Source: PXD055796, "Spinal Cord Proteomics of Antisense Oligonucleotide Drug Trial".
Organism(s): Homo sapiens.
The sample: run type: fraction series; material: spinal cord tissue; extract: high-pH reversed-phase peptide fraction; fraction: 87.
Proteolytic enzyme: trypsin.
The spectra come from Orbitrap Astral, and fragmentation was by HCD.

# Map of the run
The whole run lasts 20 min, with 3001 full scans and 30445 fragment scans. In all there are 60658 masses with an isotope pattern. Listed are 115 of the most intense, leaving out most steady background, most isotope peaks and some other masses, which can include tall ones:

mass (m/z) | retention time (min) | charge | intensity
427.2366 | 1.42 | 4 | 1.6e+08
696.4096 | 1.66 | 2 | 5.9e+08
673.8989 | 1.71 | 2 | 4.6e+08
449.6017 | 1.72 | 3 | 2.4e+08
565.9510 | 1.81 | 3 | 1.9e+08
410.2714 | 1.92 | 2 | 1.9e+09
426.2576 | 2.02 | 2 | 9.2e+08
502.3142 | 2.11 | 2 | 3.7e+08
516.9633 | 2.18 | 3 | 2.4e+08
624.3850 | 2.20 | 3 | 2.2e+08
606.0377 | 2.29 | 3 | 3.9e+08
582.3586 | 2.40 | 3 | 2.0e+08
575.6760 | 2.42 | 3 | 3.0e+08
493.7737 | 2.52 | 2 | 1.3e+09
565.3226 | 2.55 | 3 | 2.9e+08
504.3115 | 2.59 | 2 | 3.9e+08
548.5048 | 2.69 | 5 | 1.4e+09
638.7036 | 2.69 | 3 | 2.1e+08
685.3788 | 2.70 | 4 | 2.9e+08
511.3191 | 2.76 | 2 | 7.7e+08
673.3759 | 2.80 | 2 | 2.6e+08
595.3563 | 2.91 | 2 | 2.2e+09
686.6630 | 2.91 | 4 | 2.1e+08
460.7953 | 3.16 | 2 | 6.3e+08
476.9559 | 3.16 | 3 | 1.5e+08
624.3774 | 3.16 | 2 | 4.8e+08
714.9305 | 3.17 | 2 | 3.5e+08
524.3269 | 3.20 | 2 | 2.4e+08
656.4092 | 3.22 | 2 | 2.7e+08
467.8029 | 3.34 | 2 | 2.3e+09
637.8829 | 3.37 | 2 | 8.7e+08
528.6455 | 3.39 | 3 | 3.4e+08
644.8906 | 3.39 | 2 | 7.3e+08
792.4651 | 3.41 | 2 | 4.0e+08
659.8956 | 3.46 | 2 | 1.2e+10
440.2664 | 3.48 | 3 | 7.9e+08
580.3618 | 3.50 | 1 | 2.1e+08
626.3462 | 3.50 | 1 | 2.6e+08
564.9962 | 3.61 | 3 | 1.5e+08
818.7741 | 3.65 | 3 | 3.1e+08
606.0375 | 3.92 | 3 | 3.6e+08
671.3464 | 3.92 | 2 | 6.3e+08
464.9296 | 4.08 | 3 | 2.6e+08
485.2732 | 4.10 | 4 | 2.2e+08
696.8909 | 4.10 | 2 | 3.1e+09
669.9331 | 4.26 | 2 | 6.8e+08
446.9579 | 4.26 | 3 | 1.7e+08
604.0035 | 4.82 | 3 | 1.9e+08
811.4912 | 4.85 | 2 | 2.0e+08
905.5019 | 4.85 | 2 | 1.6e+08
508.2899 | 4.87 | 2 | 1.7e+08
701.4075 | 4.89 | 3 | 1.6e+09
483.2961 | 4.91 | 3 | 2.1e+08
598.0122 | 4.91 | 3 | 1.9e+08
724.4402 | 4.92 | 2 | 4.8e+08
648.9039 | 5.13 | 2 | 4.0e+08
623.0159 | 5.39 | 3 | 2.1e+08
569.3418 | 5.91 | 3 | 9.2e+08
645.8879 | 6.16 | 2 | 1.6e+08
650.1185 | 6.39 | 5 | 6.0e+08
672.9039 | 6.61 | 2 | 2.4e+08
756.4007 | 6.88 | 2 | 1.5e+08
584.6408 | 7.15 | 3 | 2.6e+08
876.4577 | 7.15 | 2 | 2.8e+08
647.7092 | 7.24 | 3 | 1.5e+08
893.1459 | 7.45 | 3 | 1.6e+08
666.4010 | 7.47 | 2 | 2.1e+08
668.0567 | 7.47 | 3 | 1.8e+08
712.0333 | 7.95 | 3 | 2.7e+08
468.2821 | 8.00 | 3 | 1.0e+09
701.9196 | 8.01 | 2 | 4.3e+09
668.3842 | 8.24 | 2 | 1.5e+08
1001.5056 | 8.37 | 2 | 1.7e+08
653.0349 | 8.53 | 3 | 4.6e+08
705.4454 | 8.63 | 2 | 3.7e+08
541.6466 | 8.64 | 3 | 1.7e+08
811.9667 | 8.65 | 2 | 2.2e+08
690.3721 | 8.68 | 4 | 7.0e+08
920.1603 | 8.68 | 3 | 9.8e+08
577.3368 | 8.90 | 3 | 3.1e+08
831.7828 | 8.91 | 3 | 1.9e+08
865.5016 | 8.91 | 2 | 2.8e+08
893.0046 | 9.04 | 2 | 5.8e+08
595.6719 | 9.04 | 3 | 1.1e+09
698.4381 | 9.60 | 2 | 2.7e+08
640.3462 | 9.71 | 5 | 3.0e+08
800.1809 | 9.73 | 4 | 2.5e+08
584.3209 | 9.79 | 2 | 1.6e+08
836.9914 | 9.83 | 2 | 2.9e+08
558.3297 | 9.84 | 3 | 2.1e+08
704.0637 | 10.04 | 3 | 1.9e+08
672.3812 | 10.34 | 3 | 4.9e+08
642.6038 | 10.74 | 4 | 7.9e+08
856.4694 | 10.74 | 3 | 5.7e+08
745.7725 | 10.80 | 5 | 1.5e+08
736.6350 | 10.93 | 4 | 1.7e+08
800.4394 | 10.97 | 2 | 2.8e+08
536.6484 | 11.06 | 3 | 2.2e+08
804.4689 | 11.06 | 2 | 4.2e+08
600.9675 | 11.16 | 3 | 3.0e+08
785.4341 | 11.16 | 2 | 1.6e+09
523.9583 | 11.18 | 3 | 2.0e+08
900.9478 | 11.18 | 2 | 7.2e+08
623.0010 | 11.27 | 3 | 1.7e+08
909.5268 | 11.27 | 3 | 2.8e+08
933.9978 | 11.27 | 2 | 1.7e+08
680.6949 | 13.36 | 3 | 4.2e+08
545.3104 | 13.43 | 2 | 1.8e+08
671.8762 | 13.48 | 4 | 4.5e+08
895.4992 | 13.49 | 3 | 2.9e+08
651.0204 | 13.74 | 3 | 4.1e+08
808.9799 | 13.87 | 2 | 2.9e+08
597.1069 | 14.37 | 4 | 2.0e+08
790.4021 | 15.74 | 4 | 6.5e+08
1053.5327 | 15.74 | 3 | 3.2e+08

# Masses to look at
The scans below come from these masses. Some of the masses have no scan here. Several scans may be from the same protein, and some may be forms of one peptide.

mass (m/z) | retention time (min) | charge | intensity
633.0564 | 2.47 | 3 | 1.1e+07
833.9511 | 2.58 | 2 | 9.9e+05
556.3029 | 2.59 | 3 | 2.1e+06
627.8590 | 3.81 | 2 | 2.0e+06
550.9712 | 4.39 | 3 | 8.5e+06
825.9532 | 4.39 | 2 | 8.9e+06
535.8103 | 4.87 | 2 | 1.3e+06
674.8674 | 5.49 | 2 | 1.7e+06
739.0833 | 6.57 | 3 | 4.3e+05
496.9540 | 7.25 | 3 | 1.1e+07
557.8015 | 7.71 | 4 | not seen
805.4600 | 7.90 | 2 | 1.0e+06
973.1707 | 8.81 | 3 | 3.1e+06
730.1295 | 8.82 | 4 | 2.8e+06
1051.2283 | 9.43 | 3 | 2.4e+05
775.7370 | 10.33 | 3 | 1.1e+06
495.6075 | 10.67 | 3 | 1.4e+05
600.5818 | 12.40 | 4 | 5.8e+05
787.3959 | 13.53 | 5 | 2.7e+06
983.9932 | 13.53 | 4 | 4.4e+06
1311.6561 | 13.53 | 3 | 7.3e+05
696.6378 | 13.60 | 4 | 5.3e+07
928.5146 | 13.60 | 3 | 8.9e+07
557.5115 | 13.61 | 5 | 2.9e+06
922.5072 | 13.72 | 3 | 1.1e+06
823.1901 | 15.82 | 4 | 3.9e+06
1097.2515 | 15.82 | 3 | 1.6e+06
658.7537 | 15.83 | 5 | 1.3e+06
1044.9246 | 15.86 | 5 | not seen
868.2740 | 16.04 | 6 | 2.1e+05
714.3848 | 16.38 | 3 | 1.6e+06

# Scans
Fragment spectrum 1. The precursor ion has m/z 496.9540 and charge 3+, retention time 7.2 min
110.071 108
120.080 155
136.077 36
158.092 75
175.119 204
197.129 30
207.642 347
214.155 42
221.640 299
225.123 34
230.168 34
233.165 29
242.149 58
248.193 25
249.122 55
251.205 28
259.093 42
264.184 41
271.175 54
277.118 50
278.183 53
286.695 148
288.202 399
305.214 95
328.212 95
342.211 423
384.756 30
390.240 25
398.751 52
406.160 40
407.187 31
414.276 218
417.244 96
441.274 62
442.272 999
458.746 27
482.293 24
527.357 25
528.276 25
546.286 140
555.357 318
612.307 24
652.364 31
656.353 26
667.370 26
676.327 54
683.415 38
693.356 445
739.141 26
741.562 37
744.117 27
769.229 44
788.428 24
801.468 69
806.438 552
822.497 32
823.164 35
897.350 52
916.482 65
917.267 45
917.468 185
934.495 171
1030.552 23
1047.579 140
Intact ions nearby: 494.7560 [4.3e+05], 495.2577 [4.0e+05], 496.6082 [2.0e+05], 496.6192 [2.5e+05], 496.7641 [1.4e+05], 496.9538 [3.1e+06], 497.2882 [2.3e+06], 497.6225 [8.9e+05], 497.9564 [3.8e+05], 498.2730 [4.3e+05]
Fragment ions: 175.12: y1 +R | 288.20: y2 +L | 417.24: y3 +E | 546.29: y4 +E | 693.36: y5 +F | 806.44: y6 +L | 934.50: y7 +Q | 1047.58: y8 +L | 442.27: b1 +[+304.2071]-H | 221.64: b1^2+ | 555.36: b2 +L | 278.18: b2^2+ | 683.42: b3 +Q | 342.21: b3^2+ | 398.75: b4^2+ +L | 158.09: y1-NH3 | 271.18: y2-NH3 | 528.28: y4-H2O | 676.33: y5-NH3 | 788.43: y6-H2O | 916.48: y7-H2O | 917.47: y7-NH3 | 458.75: y7-H2O^2+ | 1030.55: y8-NH3 | 390.24: b4-NH3^2+ | 414.28: a1 | 527.36: a2 | 214.16: LQ-CO internal | 242.15: LQ internal | 249.12: FE-CO internal | 259.09: EE internal | 277.12: FE internal | 406.16: FEE internal | 110.07: Imm-H | 120.08: Imm-F | 305.21: intact tag
Candidate: [+304.2071]-HLQLFEELR
Confidence in the match: confident, 99%
Source protein: Pyruvate kinase PKM (PKM, P14618)

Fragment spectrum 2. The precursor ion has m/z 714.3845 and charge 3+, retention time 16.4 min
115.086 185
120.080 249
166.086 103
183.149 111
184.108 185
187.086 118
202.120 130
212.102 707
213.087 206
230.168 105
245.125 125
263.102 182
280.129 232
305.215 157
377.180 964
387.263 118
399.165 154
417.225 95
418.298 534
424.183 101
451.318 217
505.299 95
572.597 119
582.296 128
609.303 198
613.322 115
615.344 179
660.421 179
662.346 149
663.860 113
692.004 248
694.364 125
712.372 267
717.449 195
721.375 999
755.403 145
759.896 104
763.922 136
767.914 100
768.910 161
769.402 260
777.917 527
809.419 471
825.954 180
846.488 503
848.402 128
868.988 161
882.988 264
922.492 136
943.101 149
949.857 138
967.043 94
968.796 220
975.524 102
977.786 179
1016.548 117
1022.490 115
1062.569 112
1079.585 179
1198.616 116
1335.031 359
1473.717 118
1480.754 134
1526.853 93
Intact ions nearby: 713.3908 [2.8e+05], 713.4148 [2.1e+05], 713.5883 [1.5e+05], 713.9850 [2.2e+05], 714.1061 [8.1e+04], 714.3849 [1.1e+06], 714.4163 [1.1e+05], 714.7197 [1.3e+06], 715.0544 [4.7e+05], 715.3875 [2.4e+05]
Fragment ions: -
Candidate: no confident match

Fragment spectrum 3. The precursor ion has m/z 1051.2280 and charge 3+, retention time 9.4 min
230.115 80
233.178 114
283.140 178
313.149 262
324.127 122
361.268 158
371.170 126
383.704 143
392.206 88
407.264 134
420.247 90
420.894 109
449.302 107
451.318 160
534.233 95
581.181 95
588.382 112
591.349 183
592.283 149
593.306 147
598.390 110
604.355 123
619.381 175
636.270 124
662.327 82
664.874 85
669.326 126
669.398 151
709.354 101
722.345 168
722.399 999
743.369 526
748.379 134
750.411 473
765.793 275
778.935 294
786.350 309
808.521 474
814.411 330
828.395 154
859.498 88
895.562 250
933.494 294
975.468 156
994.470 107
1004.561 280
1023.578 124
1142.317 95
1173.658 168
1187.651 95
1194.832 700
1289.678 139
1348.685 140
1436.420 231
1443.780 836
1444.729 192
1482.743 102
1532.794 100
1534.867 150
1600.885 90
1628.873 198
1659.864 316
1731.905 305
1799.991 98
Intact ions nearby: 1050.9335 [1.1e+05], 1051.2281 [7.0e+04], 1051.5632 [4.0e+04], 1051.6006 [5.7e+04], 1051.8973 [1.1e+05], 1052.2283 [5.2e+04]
Fragment ions: 451.32: y1 +K[+304.2071] | 598.39: y2 +F | 808.52: y4 +PI | 895.56: y5 +S | 1443.78: y10 | 722.40: y10^2+ | 778.94: y11^2+ +L | 743.37: b3 +[+304.2071]-M[+15.9949]QY | 814.41: b4 +A | 1482.74: b10 | 664.87: y9-H2O^2+ | 1004.56: y15-H2O^2+ | 750.41: b4-CH4SO | 1289.68: b9-CH4SO | 283.14: APN internal | 313.15: PNT internal | 324.13: GHE internal | 636.27: PQGHES internal
Candidate: [+304.2071]-M[+15.9949]QYAPNTQVEILPQGHESPIFK[+304.2071]
Confidence in the match: probable, 90%
Source protein: Macrophage-capping protein (CAPG, P40121)

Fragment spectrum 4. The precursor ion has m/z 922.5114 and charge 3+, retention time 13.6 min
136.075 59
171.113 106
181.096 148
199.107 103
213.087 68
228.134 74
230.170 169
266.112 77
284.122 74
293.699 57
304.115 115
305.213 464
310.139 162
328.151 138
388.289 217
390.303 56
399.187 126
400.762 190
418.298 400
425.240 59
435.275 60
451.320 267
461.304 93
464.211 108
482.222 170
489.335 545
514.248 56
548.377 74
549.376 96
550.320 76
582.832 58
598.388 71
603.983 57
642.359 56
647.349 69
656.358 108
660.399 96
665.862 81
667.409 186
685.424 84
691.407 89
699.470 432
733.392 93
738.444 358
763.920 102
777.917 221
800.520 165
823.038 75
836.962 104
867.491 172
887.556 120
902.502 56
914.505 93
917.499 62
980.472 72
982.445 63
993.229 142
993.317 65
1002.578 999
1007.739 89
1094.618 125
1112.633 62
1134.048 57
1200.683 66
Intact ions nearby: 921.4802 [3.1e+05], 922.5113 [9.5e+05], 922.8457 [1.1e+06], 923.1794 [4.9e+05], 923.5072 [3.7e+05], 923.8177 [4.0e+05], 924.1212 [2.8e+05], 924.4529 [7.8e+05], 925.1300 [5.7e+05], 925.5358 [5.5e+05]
Fragment ions: -
Candidate: unidentified

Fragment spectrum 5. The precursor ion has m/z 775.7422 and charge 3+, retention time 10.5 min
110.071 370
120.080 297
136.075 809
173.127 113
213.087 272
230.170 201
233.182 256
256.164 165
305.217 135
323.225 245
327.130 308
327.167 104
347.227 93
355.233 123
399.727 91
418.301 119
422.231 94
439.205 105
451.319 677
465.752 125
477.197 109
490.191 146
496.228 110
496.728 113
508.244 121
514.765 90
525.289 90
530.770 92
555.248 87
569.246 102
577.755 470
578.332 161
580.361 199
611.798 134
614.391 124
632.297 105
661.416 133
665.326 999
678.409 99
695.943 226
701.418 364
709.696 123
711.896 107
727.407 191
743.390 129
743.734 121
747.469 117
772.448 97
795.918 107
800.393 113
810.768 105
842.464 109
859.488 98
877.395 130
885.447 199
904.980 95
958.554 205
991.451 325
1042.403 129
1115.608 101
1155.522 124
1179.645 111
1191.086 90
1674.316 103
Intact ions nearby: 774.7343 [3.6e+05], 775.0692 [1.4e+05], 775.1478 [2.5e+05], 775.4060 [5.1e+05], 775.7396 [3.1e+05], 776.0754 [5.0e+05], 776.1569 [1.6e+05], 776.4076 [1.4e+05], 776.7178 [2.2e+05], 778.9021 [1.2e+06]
Fragment ions: 451.32: y1 +K[+304.2071] | 614.39: y2 +Y | 701.42: y3 +S | 772.45: y4 +A | 859.49: y5 +S | 958.55: y6 +V | 665.33: b3 +[+304.2071]-DMN | 877.40: b5 +PD | 991.45: b6 +N | 842.46: y5-NH3 | 327.13: NPD internal | 490.19: PDNY internal | 136.08: Imm-Y | 305.22: intact tag
Candidate: [+304.2071]-DMNPDNYLVVSASYK[+304.2071] picked at isotope +1
Confidence in the match: confident, 99%
Source protein: Growth arrest-specific protein 2 (GAS2, O43903)

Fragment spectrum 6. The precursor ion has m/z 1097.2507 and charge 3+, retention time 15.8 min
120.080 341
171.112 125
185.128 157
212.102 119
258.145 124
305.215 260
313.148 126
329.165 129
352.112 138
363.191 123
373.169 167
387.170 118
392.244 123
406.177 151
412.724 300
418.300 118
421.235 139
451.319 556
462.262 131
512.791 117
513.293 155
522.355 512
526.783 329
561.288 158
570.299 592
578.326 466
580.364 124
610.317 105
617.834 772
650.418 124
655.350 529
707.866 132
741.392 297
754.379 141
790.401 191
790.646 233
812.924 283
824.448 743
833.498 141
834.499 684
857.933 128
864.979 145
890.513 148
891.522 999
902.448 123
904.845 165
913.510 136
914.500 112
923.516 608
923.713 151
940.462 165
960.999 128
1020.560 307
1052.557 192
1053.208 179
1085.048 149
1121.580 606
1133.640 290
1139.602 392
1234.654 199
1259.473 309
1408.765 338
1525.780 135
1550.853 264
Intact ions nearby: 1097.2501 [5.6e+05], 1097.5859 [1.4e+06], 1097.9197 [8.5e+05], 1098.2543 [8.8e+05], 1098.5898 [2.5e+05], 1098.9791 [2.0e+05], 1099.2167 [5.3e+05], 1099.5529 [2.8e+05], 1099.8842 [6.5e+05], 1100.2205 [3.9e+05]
Fragment ions: 451.32: y1 +K[+304.2071] | 522.36: y2 +A | 650.42: y3 +Q | 834.50: y5 +PS | 891.52: y6 +G | 1020.56: y7 +E | 1133.64: y8 +I | 1408.77: y11 +GFA | 392.24: b1 +[+304.2071]-S | 824.45: b5 | 923.52: b6 +V | 1052.56: b7 +E | 1139.60: b8 +S | 1525.78: b12 | 1121.58: b8-H2O | 1234.65: b9-H2O | 171.11: IG internal | 185.13: AI internal | 258.15: SIG internal | 313.15: PSQ internal | 373.17: GSEV internal | 120.08: Imm-F | 305.22: intact tag
Candidate: [+304.2071]-SADFVVESIGSEVGSLGFAIEGPSQAK[+304.2071]
Confidence in the match: confident, 99%
Source protein: Filamin-B (FLNB, O75369)

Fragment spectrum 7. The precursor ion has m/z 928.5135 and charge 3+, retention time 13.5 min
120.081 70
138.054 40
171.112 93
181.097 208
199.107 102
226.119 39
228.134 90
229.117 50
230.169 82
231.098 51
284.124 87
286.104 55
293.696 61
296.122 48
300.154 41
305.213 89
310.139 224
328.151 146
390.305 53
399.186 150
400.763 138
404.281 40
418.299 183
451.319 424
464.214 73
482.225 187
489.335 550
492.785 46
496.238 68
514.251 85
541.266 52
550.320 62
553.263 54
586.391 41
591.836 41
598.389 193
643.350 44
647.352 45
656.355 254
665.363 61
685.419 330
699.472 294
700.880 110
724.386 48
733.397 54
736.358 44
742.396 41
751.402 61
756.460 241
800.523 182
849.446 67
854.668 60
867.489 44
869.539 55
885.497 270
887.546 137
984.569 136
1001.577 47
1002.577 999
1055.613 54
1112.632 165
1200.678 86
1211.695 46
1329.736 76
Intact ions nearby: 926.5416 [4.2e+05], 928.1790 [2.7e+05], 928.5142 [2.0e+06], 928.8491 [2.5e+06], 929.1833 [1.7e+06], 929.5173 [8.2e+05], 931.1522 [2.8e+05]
Fragment ions: 451.32: y1 +K[+304.2071] | 598.39: y2 +F | 685.42: y3 +S | 756.46: y4 +A | 885.50: y5 +E | 984.57: y6 +V | 492.79: y6^2+ | 1055.61: y7 +A | 1112.63: y8 +G | 1211.70: y9 +V | 418.30: b1 +[+304.2071]-L | 489.34: b2 +A | 586.39: b3 +P | 699.47: b4 +I | 800.52: b5 +T | 887.55: b6 +S | 1002.58: b7 +D | 1200.68: b9 +PT | 1329.74: b10 +E | 867.49: y5-H2O | 869.54: b6-H2O | 390.31: a1 | 171.11: AV internal | 181.10: PT-H2O internal | 199.11: PT internal | 228.13: AVG internal | 229.12: VE internal | 231.10: TE internal | 300.15: AVE internal | 310.14: PTE-H2O internal | 328.15: PTE internal | 399.19: PTEA internal | 514.25: PITSD internal | 120.08: Imm-F | 305.21: intact tag
Candidate: [+304.2071]-LAPITSDPTEATAVGAVEASFK[+304.2071]
Confidence in the match: confident, 99%
Source protein: Pyruvate kinase PKM (PKM, P14618)

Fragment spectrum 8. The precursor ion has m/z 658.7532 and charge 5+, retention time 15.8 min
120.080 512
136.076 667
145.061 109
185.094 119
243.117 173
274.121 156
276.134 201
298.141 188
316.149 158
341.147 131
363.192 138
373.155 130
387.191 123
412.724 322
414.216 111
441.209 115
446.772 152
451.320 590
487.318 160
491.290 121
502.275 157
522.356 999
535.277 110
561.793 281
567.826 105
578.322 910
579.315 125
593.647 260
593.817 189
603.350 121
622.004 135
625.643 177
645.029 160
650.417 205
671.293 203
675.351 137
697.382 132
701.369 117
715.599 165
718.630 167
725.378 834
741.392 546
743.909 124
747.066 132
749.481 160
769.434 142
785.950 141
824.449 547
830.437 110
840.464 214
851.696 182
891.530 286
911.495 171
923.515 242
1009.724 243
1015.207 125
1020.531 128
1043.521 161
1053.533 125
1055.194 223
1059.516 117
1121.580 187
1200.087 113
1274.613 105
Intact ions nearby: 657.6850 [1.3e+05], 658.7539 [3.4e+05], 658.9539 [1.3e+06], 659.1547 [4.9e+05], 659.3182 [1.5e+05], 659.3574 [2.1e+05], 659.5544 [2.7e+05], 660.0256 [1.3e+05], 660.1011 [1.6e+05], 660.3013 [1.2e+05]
Same neutral mass as scan 6, at another charge and at about the same time. The peaks in common include scan 6's b5, b6, y1, y2, y3 and y6.
Fragment ions: 451.32: y1 +K[+304.2071] | 522.36: y2 +A | 650.42: y3 +Q | 891.53: y6 +GPS | 725.38: b4 | 824.45: b5 +V | 923.52: b6 +V | 502.28: y7-NH3^2+ | 1121.58: b8-H2O | 697.38: a4 | 276.13: GFA internal | 298.14: VES-H2O internal | 316.15: VES internal | 120.08: Imm-F
Candidate: [+304.2071]-SADFVVESIGSEVGSLGFAIEGPSQAK[+304.2071]
Confidence in the match: probable, 90%
Source protein: Filamin-B (FLNB, O75369)

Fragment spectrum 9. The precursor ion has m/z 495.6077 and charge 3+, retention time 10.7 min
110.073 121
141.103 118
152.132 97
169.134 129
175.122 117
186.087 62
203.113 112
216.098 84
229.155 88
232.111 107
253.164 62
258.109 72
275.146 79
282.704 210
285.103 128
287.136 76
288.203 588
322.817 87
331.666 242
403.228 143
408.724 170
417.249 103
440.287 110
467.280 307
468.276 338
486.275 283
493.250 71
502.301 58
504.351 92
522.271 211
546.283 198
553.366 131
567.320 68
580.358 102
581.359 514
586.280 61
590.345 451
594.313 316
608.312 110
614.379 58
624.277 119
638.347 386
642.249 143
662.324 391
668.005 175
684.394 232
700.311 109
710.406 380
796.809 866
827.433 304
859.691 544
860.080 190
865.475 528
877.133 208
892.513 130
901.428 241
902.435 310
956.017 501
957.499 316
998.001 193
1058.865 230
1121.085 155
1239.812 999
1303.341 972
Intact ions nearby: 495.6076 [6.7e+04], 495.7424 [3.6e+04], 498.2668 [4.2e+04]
Fragment ions: 175.12: y1 +R | 288.20: y2 +L | 403.23: y3 +D | 502.30: y4 +V | 662.32: y5 +C[+57.0215] | 331.67: y5^2+ | 468.28: b1 +[+304.2071]-Y | 581.36: b2 +L | 710.41: b3 +E | 440.29: a1 | 553.37: a2
Candidate: [+304.2071]-YLELC[+57.0215]VDLR
Confidence in the match: confident, 99%
Source protein: Eukaryotic translation initiation factor 3 subunit A (EIF3A, Q14152)

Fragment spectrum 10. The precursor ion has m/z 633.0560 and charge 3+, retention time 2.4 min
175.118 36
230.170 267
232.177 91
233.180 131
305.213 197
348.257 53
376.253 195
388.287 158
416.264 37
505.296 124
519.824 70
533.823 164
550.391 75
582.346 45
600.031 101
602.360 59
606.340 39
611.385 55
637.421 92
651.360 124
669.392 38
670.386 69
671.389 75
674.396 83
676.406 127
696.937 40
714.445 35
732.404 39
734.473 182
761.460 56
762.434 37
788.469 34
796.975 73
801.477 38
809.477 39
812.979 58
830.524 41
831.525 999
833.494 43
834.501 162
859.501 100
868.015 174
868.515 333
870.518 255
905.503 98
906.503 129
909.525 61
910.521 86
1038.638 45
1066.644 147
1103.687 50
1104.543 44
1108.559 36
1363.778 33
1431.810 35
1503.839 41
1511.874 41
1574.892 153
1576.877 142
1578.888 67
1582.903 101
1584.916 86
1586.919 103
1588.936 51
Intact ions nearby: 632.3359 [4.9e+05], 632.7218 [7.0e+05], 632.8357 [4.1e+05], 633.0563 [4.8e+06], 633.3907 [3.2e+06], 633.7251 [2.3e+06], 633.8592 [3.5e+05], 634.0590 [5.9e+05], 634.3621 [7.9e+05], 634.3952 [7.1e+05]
Fragment ions: 550.39: y2 +K[+304.2071]V | 637.42: y3 +S | 734.47: y4 +P | 831.53: y5 +P | 416.26: y5^2+ | 696.94: y7^2+ +EK[+304.2071] | 761.46: y8^2+ +E | 376.25: b1 +[+304.2071]-A | 505.30: b2 +E | 1066.64: b4 +EK[+304.2071] | 533.82: b4^2+ | 582.35: b5^2+ +P | 674.40: b7^2+ +PS | 348.26: a1 | 606.34: a3 | 1038.64: a4 | 714.45: K[+304.2071]PPS internal | 305.21: intact tag
Candidate: [+304.2071]-AEEK[+304.2071]PPSK[+304.2071]V
Confidence in the match: confident, 99%
Source protein: Sodium channel regulatory subunit beta-4 (SCN4B, Q8IWT1)

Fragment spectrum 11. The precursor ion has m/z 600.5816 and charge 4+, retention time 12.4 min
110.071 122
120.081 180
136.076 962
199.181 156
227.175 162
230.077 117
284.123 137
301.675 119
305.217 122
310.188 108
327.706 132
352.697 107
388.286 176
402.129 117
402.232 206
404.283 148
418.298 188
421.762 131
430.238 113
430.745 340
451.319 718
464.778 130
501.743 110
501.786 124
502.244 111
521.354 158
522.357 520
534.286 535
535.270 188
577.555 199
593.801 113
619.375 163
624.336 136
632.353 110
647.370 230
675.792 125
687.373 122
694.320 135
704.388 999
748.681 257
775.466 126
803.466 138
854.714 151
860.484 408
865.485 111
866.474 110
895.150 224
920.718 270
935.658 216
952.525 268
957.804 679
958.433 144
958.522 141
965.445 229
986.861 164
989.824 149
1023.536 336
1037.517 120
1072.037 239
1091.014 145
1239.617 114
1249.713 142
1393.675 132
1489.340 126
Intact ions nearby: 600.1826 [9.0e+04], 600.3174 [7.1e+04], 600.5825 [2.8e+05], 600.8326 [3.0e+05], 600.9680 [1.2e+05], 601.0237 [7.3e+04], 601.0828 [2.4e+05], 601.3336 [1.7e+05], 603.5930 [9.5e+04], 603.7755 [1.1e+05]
Fragment ions: 451.32: y1 +K[+304.2071] | 522.36: y2 +A | 865.49: y5 +NDN | 1037.52: y7 +GD | 632.35: y9^2+ +LI | 534.29: b2 +[+304.2071]-ND | 647.37: b3 +L | 704.39: b4 +G | 803.47: b5 +V | 860.48: b6 +G | 1023.54: b7 +Y | 1249.71: b9 +LL | 310.19: y3-NH3^2+ | 687.37: b4-NH3 | 619.38: a3 | 775.47: a5 | 199.18: LL-CO internal | 227.18: LL internal | 230.08: DN internal | 402.13: GDND internal | 136.08: Imm-Y | 305.22: intact tag
Candidate: [+304.2071]-NDLGVGYLLIGDNDNAK[+304.2071]
Confidence in the match: confident, 99%
Source protein: Aspartyl/asparaginyl beta-hydroxylase (ASPH, Q12797)

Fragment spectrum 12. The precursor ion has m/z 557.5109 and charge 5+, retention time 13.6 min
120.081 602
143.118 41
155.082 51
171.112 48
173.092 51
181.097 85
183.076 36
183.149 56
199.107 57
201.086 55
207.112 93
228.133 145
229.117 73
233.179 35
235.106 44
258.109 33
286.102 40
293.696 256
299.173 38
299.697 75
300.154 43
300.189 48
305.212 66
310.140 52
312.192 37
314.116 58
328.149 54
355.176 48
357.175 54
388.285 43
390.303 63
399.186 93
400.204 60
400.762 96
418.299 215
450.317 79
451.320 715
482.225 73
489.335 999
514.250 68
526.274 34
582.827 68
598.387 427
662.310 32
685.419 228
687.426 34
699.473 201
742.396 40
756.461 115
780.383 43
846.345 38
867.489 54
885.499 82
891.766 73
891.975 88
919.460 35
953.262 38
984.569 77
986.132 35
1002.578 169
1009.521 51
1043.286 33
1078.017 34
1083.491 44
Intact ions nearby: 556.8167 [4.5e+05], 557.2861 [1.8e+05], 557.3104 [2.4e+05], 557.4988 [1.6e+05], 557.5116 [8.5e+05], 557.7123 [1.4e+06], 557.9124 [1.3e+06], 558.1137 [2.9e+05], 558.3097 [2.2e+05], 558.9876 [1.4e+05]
Same neutral mass as scan 7, at another charge and at about the same time. Shared peaks include that scan's b4, b7, y1, y2, y3, y4, y5 and y6.
Fragment ions: 451.32: y1 +K[+304.2071] | 598.39: y2 +F | 299.70: y2^2+ | 685.42: y3 +S | 756.46: y4 +A | 885.50: y5 +E | 984.57: y6 +V | 418.30: b1 +[+304.2071]-L | 489.34: b2 +A | 699.47: b4 +PI | 1002.58: b7 +TSD | 867.49: y5-H2O | 390.30: a1 | 143.12: AV-CO internal | 155.08: AT-H2O internal | 171.11: AV internal | 173.09: AT internal | 181.10: PT-H2O internal | 183.08: EA-H2O internal | 199.11: PT internal | 201.09: EA internal | 207.11: SF-CO internal | 228.13: AVG internal | 229.12: VE internal | 235.11: SF internal | 299.17: AVGA internal | 300.15: AVE internal | 310.14: PTE-H2O internal | 312.19: PIT internal | 328.15: PTE internal | 357.18: GAVE internal | 399.19: PTEA internal | 514.25: PITSD internal | 120.08: Imm-F | 305.21: intact tag
Candidate: [+304.2071]-LAPITSDPTEATAVGAVEASFK[+304.2071]
Confidence in the match: probable, 90%
Source protein: Pyruvate kinase PKM (PKM, P14618)

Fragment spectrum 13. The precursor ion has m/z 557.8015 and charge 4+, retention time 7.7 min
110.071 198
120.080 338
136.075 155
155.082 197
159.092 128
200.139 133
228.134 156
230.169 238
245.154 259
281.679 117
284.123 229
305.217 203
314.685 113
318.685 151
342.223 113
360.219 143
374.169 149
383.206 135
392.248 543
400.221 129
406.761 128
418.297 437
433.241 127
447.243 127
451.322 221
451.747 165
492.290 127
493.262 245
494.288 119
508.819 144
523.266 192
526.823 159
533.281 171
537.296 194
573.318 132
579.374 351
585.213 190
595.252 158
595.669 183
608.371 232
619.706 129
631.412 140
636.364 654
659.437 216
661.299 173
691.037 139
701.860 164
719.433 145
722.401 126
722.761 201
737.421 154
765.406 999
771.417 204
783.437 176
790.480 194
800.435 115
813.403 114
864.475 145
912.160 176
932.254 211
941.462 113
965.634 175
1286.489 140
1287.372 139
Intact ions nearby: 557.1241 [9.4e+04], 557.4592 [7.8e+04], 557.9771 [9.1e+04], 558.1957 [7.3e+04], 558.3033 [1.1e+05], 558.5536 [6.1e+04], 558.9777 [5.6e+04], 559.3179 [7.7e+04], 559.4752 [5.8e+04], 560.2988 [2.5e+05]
Fragment ions: 451.32: y1 +K[+304.2071] | 579.37: y2 +Q | 783.44: y4 +GM[+15.9949] | 392.25: b1 +[+304.2071]-S | 636.36: b3 +PF | 765.41: b4 +E | 864.48: b5 +V | 281.68: y2-NH3^2+ | 719.43: y4-CH4SO | 608.37: a3 | 284.12: GPE internal | 374.17: PFE internal | 120.08: Imm-F
Candidate: [+304.2071]-SPFEVQVGPEAGM[+15.9949]QK[+304.2071]
Confidence in the match: confident, 99%
Source protein: Filamin-B (FLNB, O75369)

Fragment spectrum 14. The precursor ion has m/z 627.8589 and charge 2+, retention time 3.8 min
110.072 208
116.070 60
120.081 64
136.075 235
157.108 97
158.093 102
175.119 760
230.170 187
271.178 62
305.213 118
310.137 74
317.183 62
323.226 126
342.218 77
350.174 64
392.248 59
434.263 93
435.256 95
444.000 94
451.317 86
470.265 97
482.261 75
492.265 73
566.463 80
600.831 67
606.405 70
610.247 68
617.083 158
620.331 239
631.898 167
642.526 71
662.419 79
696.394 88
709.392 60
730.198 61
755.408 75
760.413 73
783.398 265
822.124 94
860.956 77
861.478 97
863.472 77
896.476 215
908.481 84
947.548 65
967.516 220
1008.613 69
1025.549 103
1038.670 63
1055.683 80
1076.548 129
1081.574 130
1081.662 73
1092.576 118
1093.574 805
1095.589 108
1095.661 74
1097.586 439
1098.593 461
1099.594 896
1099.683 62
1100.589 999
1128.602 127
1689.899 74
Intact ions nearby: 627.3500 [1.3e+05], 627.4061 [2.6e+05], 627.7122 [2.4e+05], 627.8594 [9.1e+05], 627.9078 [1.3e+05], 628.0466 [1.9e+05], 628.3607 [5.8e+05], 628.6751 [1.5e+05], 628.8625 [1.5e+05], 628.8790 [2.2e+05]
Fragment ions: 175.12: y1 +R | 863.47: y7 | 392.25: b1 +[+304.2071]-S | 620.33: b3 +NN | 783.40: b4 +Y | 896.48: b5 +L | 967.52: b6 +A | 157.11: y1-H2O | 158.09: y1-NH3 | 271.18: y2-NH3 | 136.08: Imm-Y | 305.21: intact tag
Candidate: [+304.2071]-SNNYLALR
Confidence in the match: confident, 99%
Source protein: Thrombospondin type-1 domain-containing protein 4 (THSD4, Q6ZMP0)

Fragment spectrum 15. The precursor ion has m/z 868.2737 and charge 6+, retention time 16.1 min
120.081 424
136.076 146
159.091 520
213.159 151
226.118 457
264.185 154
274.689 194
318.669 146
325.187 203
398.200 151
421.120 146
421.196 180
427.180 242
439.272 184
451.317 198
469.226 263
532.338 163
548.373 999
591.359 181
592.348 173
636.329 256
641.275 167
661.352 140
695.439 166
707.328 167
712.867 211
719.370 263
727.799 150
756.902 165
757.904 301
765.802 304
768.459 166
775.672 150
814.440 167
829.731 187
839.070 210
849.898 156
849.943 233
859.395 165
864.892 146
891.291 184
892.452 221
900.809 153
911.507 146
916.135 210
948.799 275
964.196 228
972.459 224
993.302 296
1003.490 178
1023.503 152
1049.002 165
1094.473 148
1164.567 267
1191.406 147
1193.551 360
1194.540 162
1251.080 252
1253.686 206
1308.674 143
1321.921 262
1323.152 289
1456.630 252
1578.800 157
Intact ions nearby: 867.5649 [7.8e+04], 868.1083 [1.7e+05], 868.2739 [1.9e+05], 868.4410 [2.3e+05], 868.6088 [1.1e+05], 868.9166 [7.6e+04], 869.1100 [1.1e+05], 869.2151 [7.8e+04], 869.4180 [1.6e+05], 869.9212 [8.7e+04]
Fragment ions: 451.32: y1 +K[+304.2071] | 548.37: y2 +P | 274.69: y2^2+ | 695.44: y3 +F | 636.33: b3 +[+304.2071]-EAM | 892.45: b5 +QQ | 1193.55: b8 +ADD | 325.19: VPQ internal | 427.18: PDVD internal | 469.23: PEEI internal | 719.37: PEEIIH internal | 120.08: Imm-F | 136.08: Imm-Y | 159.09: Imm-W
Candidate: [+304.2071]-EAMQQADDWLGVPQVITPEEIIHPDVDEHSVMTYLSQFPK[+304.2071] picked at isotope +3
Confidence in the match: possible, 40%
Competing matches: [+304.2071]-EAMQQADDWLGVPQVITPEEIIHPDVDEHSVMTYLSQ[+0.9840]FPK[+304.2071] picked at isotope +2 (unlikely, 15%)
The 1 Da shift has two readings: isotope or deamidation.
Source protein: Filamin-B (FLNB, O75369), if the peptide is right

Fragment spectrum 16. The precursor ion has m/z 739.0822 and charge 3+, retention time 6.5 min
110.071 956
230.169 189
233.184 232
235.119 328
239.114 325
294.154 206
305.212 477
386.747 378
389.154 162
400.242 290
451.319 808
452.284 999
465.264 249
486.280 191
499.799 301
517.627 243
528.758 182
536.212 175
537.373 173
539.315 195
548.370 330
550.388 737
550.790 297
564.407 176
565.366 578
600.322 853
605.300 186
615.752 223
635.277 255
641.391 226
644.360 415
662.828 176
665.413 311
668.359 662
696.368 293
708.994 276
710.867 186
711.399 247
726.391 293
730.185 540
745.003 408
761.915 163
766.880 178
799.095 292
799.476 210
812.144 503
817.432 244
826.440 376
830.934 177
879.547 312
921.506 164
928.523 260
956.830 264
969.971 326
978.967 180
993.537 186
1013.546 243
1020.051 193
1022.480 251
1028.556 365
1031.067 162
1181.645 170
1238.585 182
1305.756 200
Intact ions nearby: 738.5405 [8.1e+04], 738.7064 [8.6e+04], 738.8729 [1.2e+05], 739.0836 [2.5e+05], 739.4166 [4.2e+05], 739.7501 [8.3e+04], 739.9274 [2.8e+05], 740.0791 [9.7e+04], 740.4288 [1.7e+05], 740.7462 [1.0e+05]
Fragment ions: 451.32: y1 +K[+304.2071] | 550.39: y2 +V | 665.41: y3 +D | 879.55: y5 +TI | 644.36: y9^2+ | 452.28: b1 +[+304.2071]-F | 565.37: b2 +I | 799.48: b4 +PH | 400.24: b4^2+ | 928.52: b5 +E | 550.79: b7^2+ +N[+0.9840]G | 600.32: b8^2+ +V | 499.80: y6-H2O^2+ | 817.43: y12-NH3^2+ | 710.87: b10-NH3^2+ | 537.37: a2 | 294.15: GVH internal | 536.21: PHEN[+0.9840]G internal | 635.28: PHEN[+0.9840]GV internal | 110.07: Imm-H | 305.21: intact tag
Candidate: [+304.2071]-FIPHEN[+0.9840]GVHTIDVK[+304.2071]
Confidence in the match: probable, 90%
Source protein: Filamin-B (FLNB, O75369)

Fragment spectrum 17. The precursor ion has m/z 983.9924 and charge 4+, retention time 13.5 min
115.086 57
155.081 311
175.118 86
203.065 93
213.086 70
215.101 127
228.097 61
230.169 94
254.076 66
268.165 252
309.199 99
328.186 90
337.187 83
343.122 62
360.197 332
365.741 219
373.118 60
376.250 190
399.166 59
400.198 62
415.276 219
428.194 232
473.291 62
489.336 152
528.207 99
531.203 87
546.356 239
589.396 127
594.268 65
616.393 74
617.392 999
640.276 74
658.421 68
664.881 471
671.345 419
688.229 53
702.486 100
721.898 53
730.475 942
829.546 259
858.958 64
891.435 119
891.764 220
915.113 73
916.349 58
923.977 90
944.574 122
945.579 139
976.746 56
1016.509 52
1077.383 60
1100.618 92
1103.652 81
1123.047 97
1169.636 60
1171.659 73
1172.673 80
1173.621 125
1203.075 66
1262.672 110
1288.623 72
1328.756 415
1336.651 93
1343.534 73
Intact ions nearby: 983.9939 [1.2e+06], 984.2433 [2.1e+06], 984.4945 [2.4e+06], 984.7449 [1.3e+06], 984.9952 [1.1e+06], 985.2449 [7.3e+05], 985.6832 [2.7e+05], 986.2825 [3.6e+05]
Fragment ions: 175.12: y1 +R | 360.20: y3 +NA | 671.35: y6 +PVD | 1103.65: y7 +K[+304.2071] | 1328.76: y9 +PQ | 664.88: y9^2+ | 858.96: y12^2+ +SWD | 1016.51: y14^2+ +WE | 376.25: b1 +[+304.2071]-A | 489.34: b2 +L | 546.36: b3 +G | 617.39: b4 +A | 730.48: b5 +L | 829.55: b6 +V | 944.57: b7 +D | 1262.67: b10 +SC[+57.0215]A | 1173.62: b9-H2O | 589.40: a4 | 702.49: a5 | 155.08: PG internal | 203.07: DS internal | 213.09: PD internal | 215.10: VD internal | 268.17: PGL internal | 328.19: LVD internal | 373.12: C[+57.0215]PD internal | 399.17: PDW internal | 428.19: PGLC[+57.0215] internal | 528.21: PDWE internal | 640.28: PGLC[+57.0215]PD internal | 658.42: PQK[+304.2071] internal | 945.58: b7 M+1
Candidate: [+304.2071]-ALGALVDSC[+57.0215]APGLC[+57.0215]PDWESWDPQK[+304.2071]PVDNAR
Confidence in the match: confident, 99%
Source protein: Filamin-B (FLNB, O75369)

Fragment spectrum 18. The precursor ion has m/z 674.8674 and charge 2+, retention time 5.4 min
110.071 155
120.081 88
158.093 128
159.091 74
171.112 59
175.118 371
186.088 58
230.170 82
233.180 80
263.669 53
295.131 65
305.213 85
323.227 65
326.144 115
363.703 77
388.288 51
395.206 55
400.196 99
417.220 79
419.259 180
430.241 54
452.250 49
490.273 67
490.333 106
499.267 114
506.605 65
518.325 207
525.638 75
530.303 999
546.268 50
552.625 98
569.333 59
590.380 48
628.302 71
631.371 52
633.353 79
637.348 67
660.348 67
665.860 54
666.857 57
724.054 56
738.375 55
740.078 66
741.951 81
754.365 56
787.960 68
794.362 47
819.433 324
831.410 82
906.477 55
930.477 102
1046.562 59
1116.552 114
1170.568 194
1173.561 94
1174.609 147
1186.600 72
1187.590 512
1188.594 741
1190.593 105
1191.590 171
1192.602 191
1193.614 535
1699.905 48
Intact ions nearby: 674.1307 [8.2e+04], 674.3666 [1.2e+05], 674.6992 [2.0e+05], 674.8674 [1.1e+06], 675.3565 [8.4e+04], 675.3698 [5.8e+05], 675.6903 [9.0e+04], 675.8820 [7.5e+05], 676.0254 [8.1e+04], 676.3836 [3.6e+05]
Fragment ions: 175.12: y1 +R | 417.22: y4 +GGQ | 530.30: y5 +I | 831.41: y7 +WD | 930.48: y8 +V | 419.26: b1 +[+304.2071]-N | 518.33: b2 +V | 819.43: b4 +WD | 1046.56: b7 +IGG | 1174.61: b8 +Q | 158.09: y1-NH3 | 400.20: y4-NH3 | 628.30: y6-NH3 | 490.33: a2 | 665.86: precursor-H2O^2+ | 159.09: Imm-W | 305.21: intact tag
Candidate: [+304.2071]-NVWDIGGQR
Confidence in the match: confident, 99%
Source protein: ADP-ribosylation factor-like protein 3 (ARL3, P36405)

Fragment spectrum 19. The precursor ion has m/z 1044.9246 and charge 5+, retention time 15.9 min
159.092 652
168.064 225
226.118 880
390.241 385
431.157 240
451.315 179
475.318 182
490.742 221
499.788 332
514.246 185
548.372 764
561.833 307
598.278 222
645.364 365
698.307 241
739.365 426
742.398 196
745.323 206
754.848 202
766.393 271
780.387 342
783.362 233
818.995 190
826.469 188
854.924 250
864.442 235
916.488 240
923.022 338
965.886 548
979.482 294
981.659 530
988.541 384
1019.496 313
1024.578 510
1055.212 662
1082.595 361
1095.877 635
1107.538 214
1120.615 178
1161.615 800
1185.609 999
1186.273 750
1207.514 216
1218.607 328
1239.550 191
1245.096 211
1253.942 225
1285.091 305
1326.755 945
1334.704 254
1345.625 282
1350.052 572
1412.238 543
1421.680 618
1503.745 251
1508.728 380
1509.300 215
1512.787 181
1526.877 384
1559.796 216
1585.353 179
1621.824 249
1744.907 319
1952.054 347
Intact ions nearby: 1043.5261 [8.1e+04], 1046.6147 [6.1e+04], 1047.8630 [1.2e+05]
Fragment ions: 451.32: y1 +K[+304.2071] | 548.37: y2 +P | 766.39: y17^3+ | 780.39: b4 | 979.48: b6 +QA | 1508.73: b10 | 159.09: Imm-W
Candidate: [+304.2071]-EAM[+15.9949]QQADDWLGVPQVITPEEIIHPDVDEHSVMTYLSQFPK[+304.2071] picked at isotope +3
Confidence in the match: unlikely, 25%
Competing matches: [+304.2071]-EAM[+15.9949]QQADDWLGVPQVITPEEIIHPDVDEHSVMTYLSQ[+0.9840]FPK[+304.2071] picked at isotope +2 (unlikely, 20%); [+304.2071]-EAM[+15.9949]QQADDWLGVPQ[+0.9840]VITPEEIIHPDVDEHSVMTYLSQFPK[+304.2071] picked at isotope +2 (unlikely, 10%)
The 1 Da shift has two readings: isotope or deamidation.
Source protein: Filamin-B (FLNB, O75369), if the peptide is right

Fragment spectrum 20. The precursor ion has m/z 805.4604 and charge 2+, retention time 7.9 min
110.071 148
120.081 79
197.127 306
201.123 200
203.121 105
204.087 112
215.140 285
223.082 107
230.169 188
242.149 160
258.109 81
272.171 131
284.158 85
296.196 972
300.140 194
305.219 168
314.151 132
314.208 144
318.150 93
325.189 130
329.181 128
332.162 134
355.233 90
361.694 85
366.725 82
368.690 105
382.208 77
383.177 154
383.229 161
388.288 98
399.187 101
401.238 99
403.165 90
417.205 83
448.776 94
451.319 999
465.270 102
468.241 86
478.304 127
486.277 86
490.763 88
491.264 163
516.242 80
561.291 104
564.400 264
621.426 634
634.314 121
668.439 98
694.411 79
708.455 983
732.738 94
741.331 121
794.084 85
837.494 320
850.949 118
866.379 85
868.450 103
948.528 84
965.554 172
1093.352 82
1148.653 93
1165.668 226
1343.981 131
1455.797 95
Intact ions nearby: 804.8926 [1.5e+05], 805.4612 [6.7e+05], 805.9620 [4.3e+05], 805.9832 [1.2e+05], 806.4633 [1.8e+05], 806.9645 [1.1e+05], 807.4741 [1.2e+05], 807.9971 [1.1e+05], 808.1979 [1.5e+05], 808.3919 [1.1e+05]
Fragment ions: 451.32: y1 +K[+304.2071] | 564.40: y2 +L | 621.43: y3 +G | 708.46: y4 +S | 837.49: y5 +E | 965.55: y6 +Q | 1165.67: y8 +SL | 215.14: b2 +LT | 314.21: b3 +V | 948.53: y6-NH3 | 1148.65: y8-NH3 | 197.13: b2-H2O | 296.20: b3-H2O | 201.12: TV internal | 242.15: LQ internal | 258.11: QE internal | 314.15: TVM-H2O internal | 318.15: VMS internal | 329.18: SLQ internal | 332.16: TVM internal
Candidate: LTVMSLQESGLK[+304.2071]
Confidence in the match: confident, 99%
Source protein: Filamin-B (FLNB, O75369)

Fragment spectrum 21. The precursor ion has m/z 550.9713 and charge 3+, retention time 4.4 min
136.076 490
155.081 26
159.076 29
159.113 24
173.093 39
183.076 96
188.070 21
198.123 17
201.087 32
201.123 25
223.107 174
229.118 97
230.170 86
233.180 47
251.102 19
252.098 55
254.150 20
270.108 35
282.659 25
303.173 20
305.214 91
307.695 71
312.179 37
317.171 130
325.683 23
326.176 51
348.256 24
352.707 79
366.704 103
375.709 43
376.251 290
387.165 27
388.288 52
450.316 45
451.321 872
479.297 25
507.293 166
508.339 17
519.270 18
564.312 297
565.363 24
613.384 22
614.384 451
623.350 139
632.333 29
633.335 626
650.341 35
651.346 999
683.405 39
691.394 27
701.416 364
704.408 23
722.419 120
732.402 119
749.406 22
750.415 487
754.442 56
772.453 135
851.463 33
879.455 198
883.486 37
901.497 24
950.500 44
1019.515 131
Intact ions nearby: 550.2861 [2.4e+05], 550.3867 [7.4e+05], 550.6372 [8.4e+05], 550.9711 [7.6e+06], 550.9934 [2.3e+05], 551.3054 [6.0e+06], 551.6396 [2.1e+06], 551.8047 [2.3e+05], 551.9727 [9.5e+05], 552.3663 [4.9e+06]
Fragment ions: 451.32: y1 +K[+304.2071] | 614.38: y2 +Y | 307.70: y2^2+ | 701.42: y3 +S | 772.45: y4 +A | 901.50: y5 +E | 376.25: b1 +[+304.2071]-A | 507.29: b2 +M | 564.31: b3 +G | 651.35: b4 +S | 750.42: b5 +V | 879.46: b6 +E | 950.50: b7 +A | 683.41: y3-H2O | 754.44: y4-H2O | 883.49: y5-H2O | 633.34: b4-H2O | 732.40: b5-H2O | 1019.52: b8-H2O | 348.26: a1 | 479.30: a2 | 623.35: a4 | 722.42: a5 | 851.46: a6 | 159.08: AS internal | 173.09: EA-CO internal | 183.08: EA-H2O internal | 201.09: EA internal | 201.12: VE-CO internal | 223.11: SY-CO internal | 229.12: VE internal | 251.10: SY internal | 136.08: Imm-Y | 305.21: intact tag
Candidate: [+304.2071]-AMGSVEASYK[+304.2071]
Confidence in the match: confident, 99%
Source protein: a variant or close relative of Pyruvate kinase PKM (PKM, P14618)

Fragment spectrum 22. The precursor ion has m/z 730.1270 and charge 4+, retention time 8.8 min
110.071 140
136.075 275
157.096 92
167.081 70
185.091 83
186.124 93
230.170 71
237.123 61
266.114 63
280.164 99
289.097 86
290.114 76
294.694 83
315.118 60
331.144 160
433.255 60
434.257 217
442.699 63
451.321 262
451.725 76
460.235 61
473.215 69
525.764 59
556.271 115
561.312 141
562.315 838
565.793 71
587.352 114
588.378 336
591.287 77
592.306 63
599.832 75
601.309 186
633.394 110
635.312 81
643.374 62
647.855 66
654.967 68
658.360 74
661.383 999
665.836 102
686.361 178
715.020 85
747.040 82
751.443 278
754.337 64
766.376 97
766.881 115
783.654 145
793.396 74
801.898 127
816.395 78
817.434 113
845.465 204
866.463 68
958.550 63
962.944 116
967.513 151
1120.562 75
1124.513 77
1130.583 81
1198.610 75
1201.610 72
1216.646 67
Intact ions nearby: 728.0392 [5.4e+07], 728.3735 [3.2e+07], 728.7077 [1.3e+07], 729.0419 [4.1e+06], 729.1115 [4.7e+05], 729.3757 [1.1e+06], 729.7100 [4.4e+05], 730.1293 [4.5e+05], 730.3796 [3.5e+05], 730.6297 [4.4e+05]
Fragment ions: 451.32: y1 +K[+304.2071] | 588.38: y2 +H | 294.69: y2^2+ | 751.44: y3 +Y | 866.46: y4 +D | 967.51: y5 +T | 1130.58: y6 +Y | 565.79: y6^2+ | 1201.61: y7 +A | 601.31: y7^2+ | 686.36: y9^2+ +GL | 766.38: y10^2+ +C[+57.0215] | 801.90: y11^2+ +A | 434.26: b1 +[+304.2071]-E | 562.32: b2 +Q | 661.38: b3 +V | 845.47: b5 +PS | 958.55: b6 +L | 1216.65: b9 +GSN | 592.31: y7-H2O^2+ | 1120.56: y18-NH3^2+ | 643.37: b3-H2O | 633.39: a3 | 157.10: PS-CO internal | 167.08: PS-H2O internal | 185.09: PS internal | 289.10: AC[+57.0215]G internal | 331.14: VAC[+57.0215] internal | 556.27: PSLGSN internal | 110.07: Imm-H | 136.08: Imm-Y | 766.88: y10^2+ M+1
Candidate: [+304.2071]-EQVPSLGSNVAC[+57.0215]GLAYTDYHK[+304.2071]
Confidence in the match: confident, 99%
Source protein: 2-hydroxyacyl-CoA lyase 2 (ILVBL, A1L0T0)

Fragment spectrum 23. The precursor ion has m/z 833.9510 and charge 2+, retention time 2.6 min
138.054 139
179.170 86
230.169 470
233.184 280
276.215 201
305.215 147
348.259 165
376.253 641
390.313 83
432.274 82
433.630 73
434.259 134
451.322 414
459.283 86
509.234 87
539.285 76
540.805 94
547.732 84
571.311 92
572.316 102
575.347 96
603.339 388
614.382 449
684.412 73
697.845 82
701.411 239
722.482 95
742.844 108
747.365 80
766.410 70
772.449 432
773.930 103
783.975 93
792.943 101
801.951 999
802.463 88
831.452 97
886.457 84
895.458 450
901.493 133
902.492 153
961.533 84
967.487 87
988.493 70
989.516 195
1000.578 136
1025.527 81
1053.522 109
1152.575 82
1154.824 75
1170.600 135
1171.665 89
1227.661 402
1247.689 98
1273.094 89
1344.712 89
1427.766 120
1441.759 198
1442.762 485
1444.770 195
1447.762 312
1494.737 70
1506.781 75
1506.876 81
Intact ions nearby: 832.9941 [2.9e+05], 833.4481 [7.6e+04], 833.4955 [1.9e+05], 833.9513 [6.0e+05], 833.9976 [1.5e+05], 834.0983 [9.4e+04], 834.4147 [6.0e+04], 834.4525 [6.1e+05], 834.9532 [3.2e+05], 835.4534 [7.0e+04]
Against scan 21, this peptide measures about 16.00 Da heavier. The peaks in common include that scan's b1, y1, y2, y3, y4 and y5. Moved by the same mass: that scan's b5 to 766.41, b6 to 895.46.
Fragment ions: 451.32: y1 +K[+304.2071] | 614.38: y2 +Y | 701.41: y3 +S | 772.45: y4 +A | 901.49: y5 +E | 1000.58: y6 +V | 376.25: b1 +[+304.2071]-A | 766.41: b5 | 895.46: b6 +E | 1053.52: b8 +AS | 1227.66: y9-CH4SO | 603.34: b4-CH4SO | 831.45: b6-CH4SO | 902.49: b7-CH4SO | 348.26: a1 | 1025.53: a8 | 801.95: precursor-CH4SO^2+ | 305.22: intact tag
Candidate: [+304.2071]-AM[+15.9949]GSVEASYK[+304.2071]
Confidence in the match: confident, 99%
Source protein: a variant or close relative of Pyruvate kinase PKM (PKM, P14618)

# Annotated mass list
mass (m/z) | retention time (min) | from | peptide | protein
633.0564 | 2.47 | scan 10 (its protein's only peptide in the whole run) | [+304.2071]-AEEK[+304.2071]PPSK[+304.2071]V | SCN4B (rests on one peptide)
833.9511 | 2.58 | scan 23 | [+304.2071]-AM[+15.9949]GSVEASYK[+304.2071] | a variant or close relative of PKM
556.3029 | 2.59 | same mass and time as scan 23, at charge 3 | [+304.2071]-AM[+15.9949]GSVEASYK[+304.2071] | a variant or close relative of PKM
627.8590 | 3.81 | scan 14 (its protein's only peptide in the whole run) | [+304.2071]-SNNYLALR | THSD4 (rests on one peptide)
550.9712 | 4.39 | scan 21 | [+304.2071]-AMGSVEASYK[+304.2071] | a variant or close relative of PKM
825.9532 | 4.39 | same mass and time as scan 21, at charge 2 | [+304.2071]-AMGSVEASYK[+304.2071] | a variant or close relative of PKM
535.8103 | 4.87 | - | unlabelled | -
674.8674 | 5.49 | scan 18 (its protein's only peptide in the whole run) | [+304.2071]-NVWDIGGQR | ARL3 (rests on one peptide)
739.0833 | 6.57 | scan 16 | [+304.2071]-FIPHEN[+0.9840]GVHTIDVK[+304.2071] | FLNB
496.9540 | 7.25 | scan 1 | [+304.2071]-HLQLFEELR | PKM
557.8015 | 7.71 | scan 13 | [+304.2071]-SPFEVQVGPEAGM[+15.9949]QK[+304.2071] | FLNB
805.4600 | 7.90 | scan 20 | LTVMSLQESGLK[+304.2071] | FLNB
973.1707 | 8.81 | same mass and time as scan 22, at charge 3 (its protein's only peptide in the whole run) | [+304.2071]-EQVPSLGSNVAC[+57.0215]GLAYTDYHK[+304.2071] | ILVBL (rests on one peptide)
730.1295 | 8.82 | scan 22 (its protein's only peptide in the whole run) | [+304.2071]-EQVPSLGSNVAC[+57.0215]GLAYTDYHK[+304.2071] | ILVBL (rests on one peptide)
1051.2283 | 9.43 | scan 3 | [+304.2071]-M[+15.9949]QYAPNTQVEILPQGHESPIFK[+304.2071] | CAPG
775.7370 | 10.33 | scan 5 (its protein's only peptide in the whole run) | [+304.2071]-DMNPDNYLVVSASYK[+304.2071] picked at isotope +1 | GAS2 (rests on one peptide)
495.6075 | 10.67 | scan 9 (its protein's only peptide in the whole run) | [+304.2071]-YLELC[+57.0215]VDLR | EIF3A (rests on one peptide)
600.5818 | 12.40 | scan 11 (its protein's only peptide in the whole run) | [+304.2071]-NDLGVGYLLIGDNDNAK[+304.2071] | ASPH (rests on one peptide)
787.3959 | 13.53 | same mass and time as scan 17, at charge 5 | [+304.2071]-ALGALVDSC[+57.0215]APGLC[+57.0215]PDWESWDPQK[+304.2071]PVDNAR | FLNB
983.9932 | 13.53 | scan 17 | [+304.2071]-ALGALVDSC[+57.0215]APGLC[+57.0215]PDWESWDPQK[+304.2071]PVDNAR | FLNB
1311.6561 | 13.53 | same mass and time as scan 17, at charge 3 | [+304.2071]-ALGALVDSC[+57.0215]APGLC[+57.0215]PDWESWDPQK[+304.2071]PVDNAR | FLNB
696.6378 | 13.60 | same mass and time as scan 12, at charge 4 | [+304.2071]-LAPITSDPTEATAVGAVEASFK[+304.2071] | PKM
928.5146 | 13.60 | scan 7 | [+304.2071]-LAPITSDPTEATAVGAVEASFK[+304.2071] | PKM
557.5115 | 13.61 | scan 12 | [+304.2071]-LAPITSDPTEATAVGAVEASFK[+304.2071] | PKM
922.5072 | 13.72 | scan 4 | unlabelled | -
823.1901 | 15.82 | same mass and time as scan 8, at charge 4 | [+304.2071]-SADFVVESIGSEVGSLGFAIEGPSQAK[+304.2071] | FLNB
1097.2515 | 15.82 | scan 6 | [+304.2071]-SADFVVESIGSEVGSLGFAIEGPSQAK[+304.2071] | FLNB
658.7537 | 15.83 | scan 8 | [+304.2071]-SADFVVESIGSEVGSLGFAIEGPSQAK[+304.2071] | FLNB
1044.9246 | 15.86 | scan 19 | [+304.2071]-EAM[+15.9949]QQADDWLGVPQVITPEEIIHPDVDEHSVMTYLSQFPK[+304.2071] picked at isotope +3 (only a guess) | FLNB, if the peptide is right
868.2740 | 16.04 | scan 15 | [+304.2071]-EAMQQADDWLGVPQVITPEEIIHPDVDEHSVMTYLSQFPK[+304.2071] picked at isotope +3 (only a guess) | FLNB, if the peptide is right
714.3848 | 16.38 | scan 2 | unlabelled | -

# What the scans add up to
- Scans 1, 7, 12, 21 and 23: 3 peptides of Pyruvate kinase PKM (PKM, P14618) or of its close relatives.
- Scans 6, 8, 13, 16, 17 and 20: 5 peptides of Filamin-B (FLNB, O75369). These scans cover residues 170-199, 537-551, 567-593, 2290-2301 and 2347-2360 of its 2602 residues. Scans 15 and 19 may belong here too.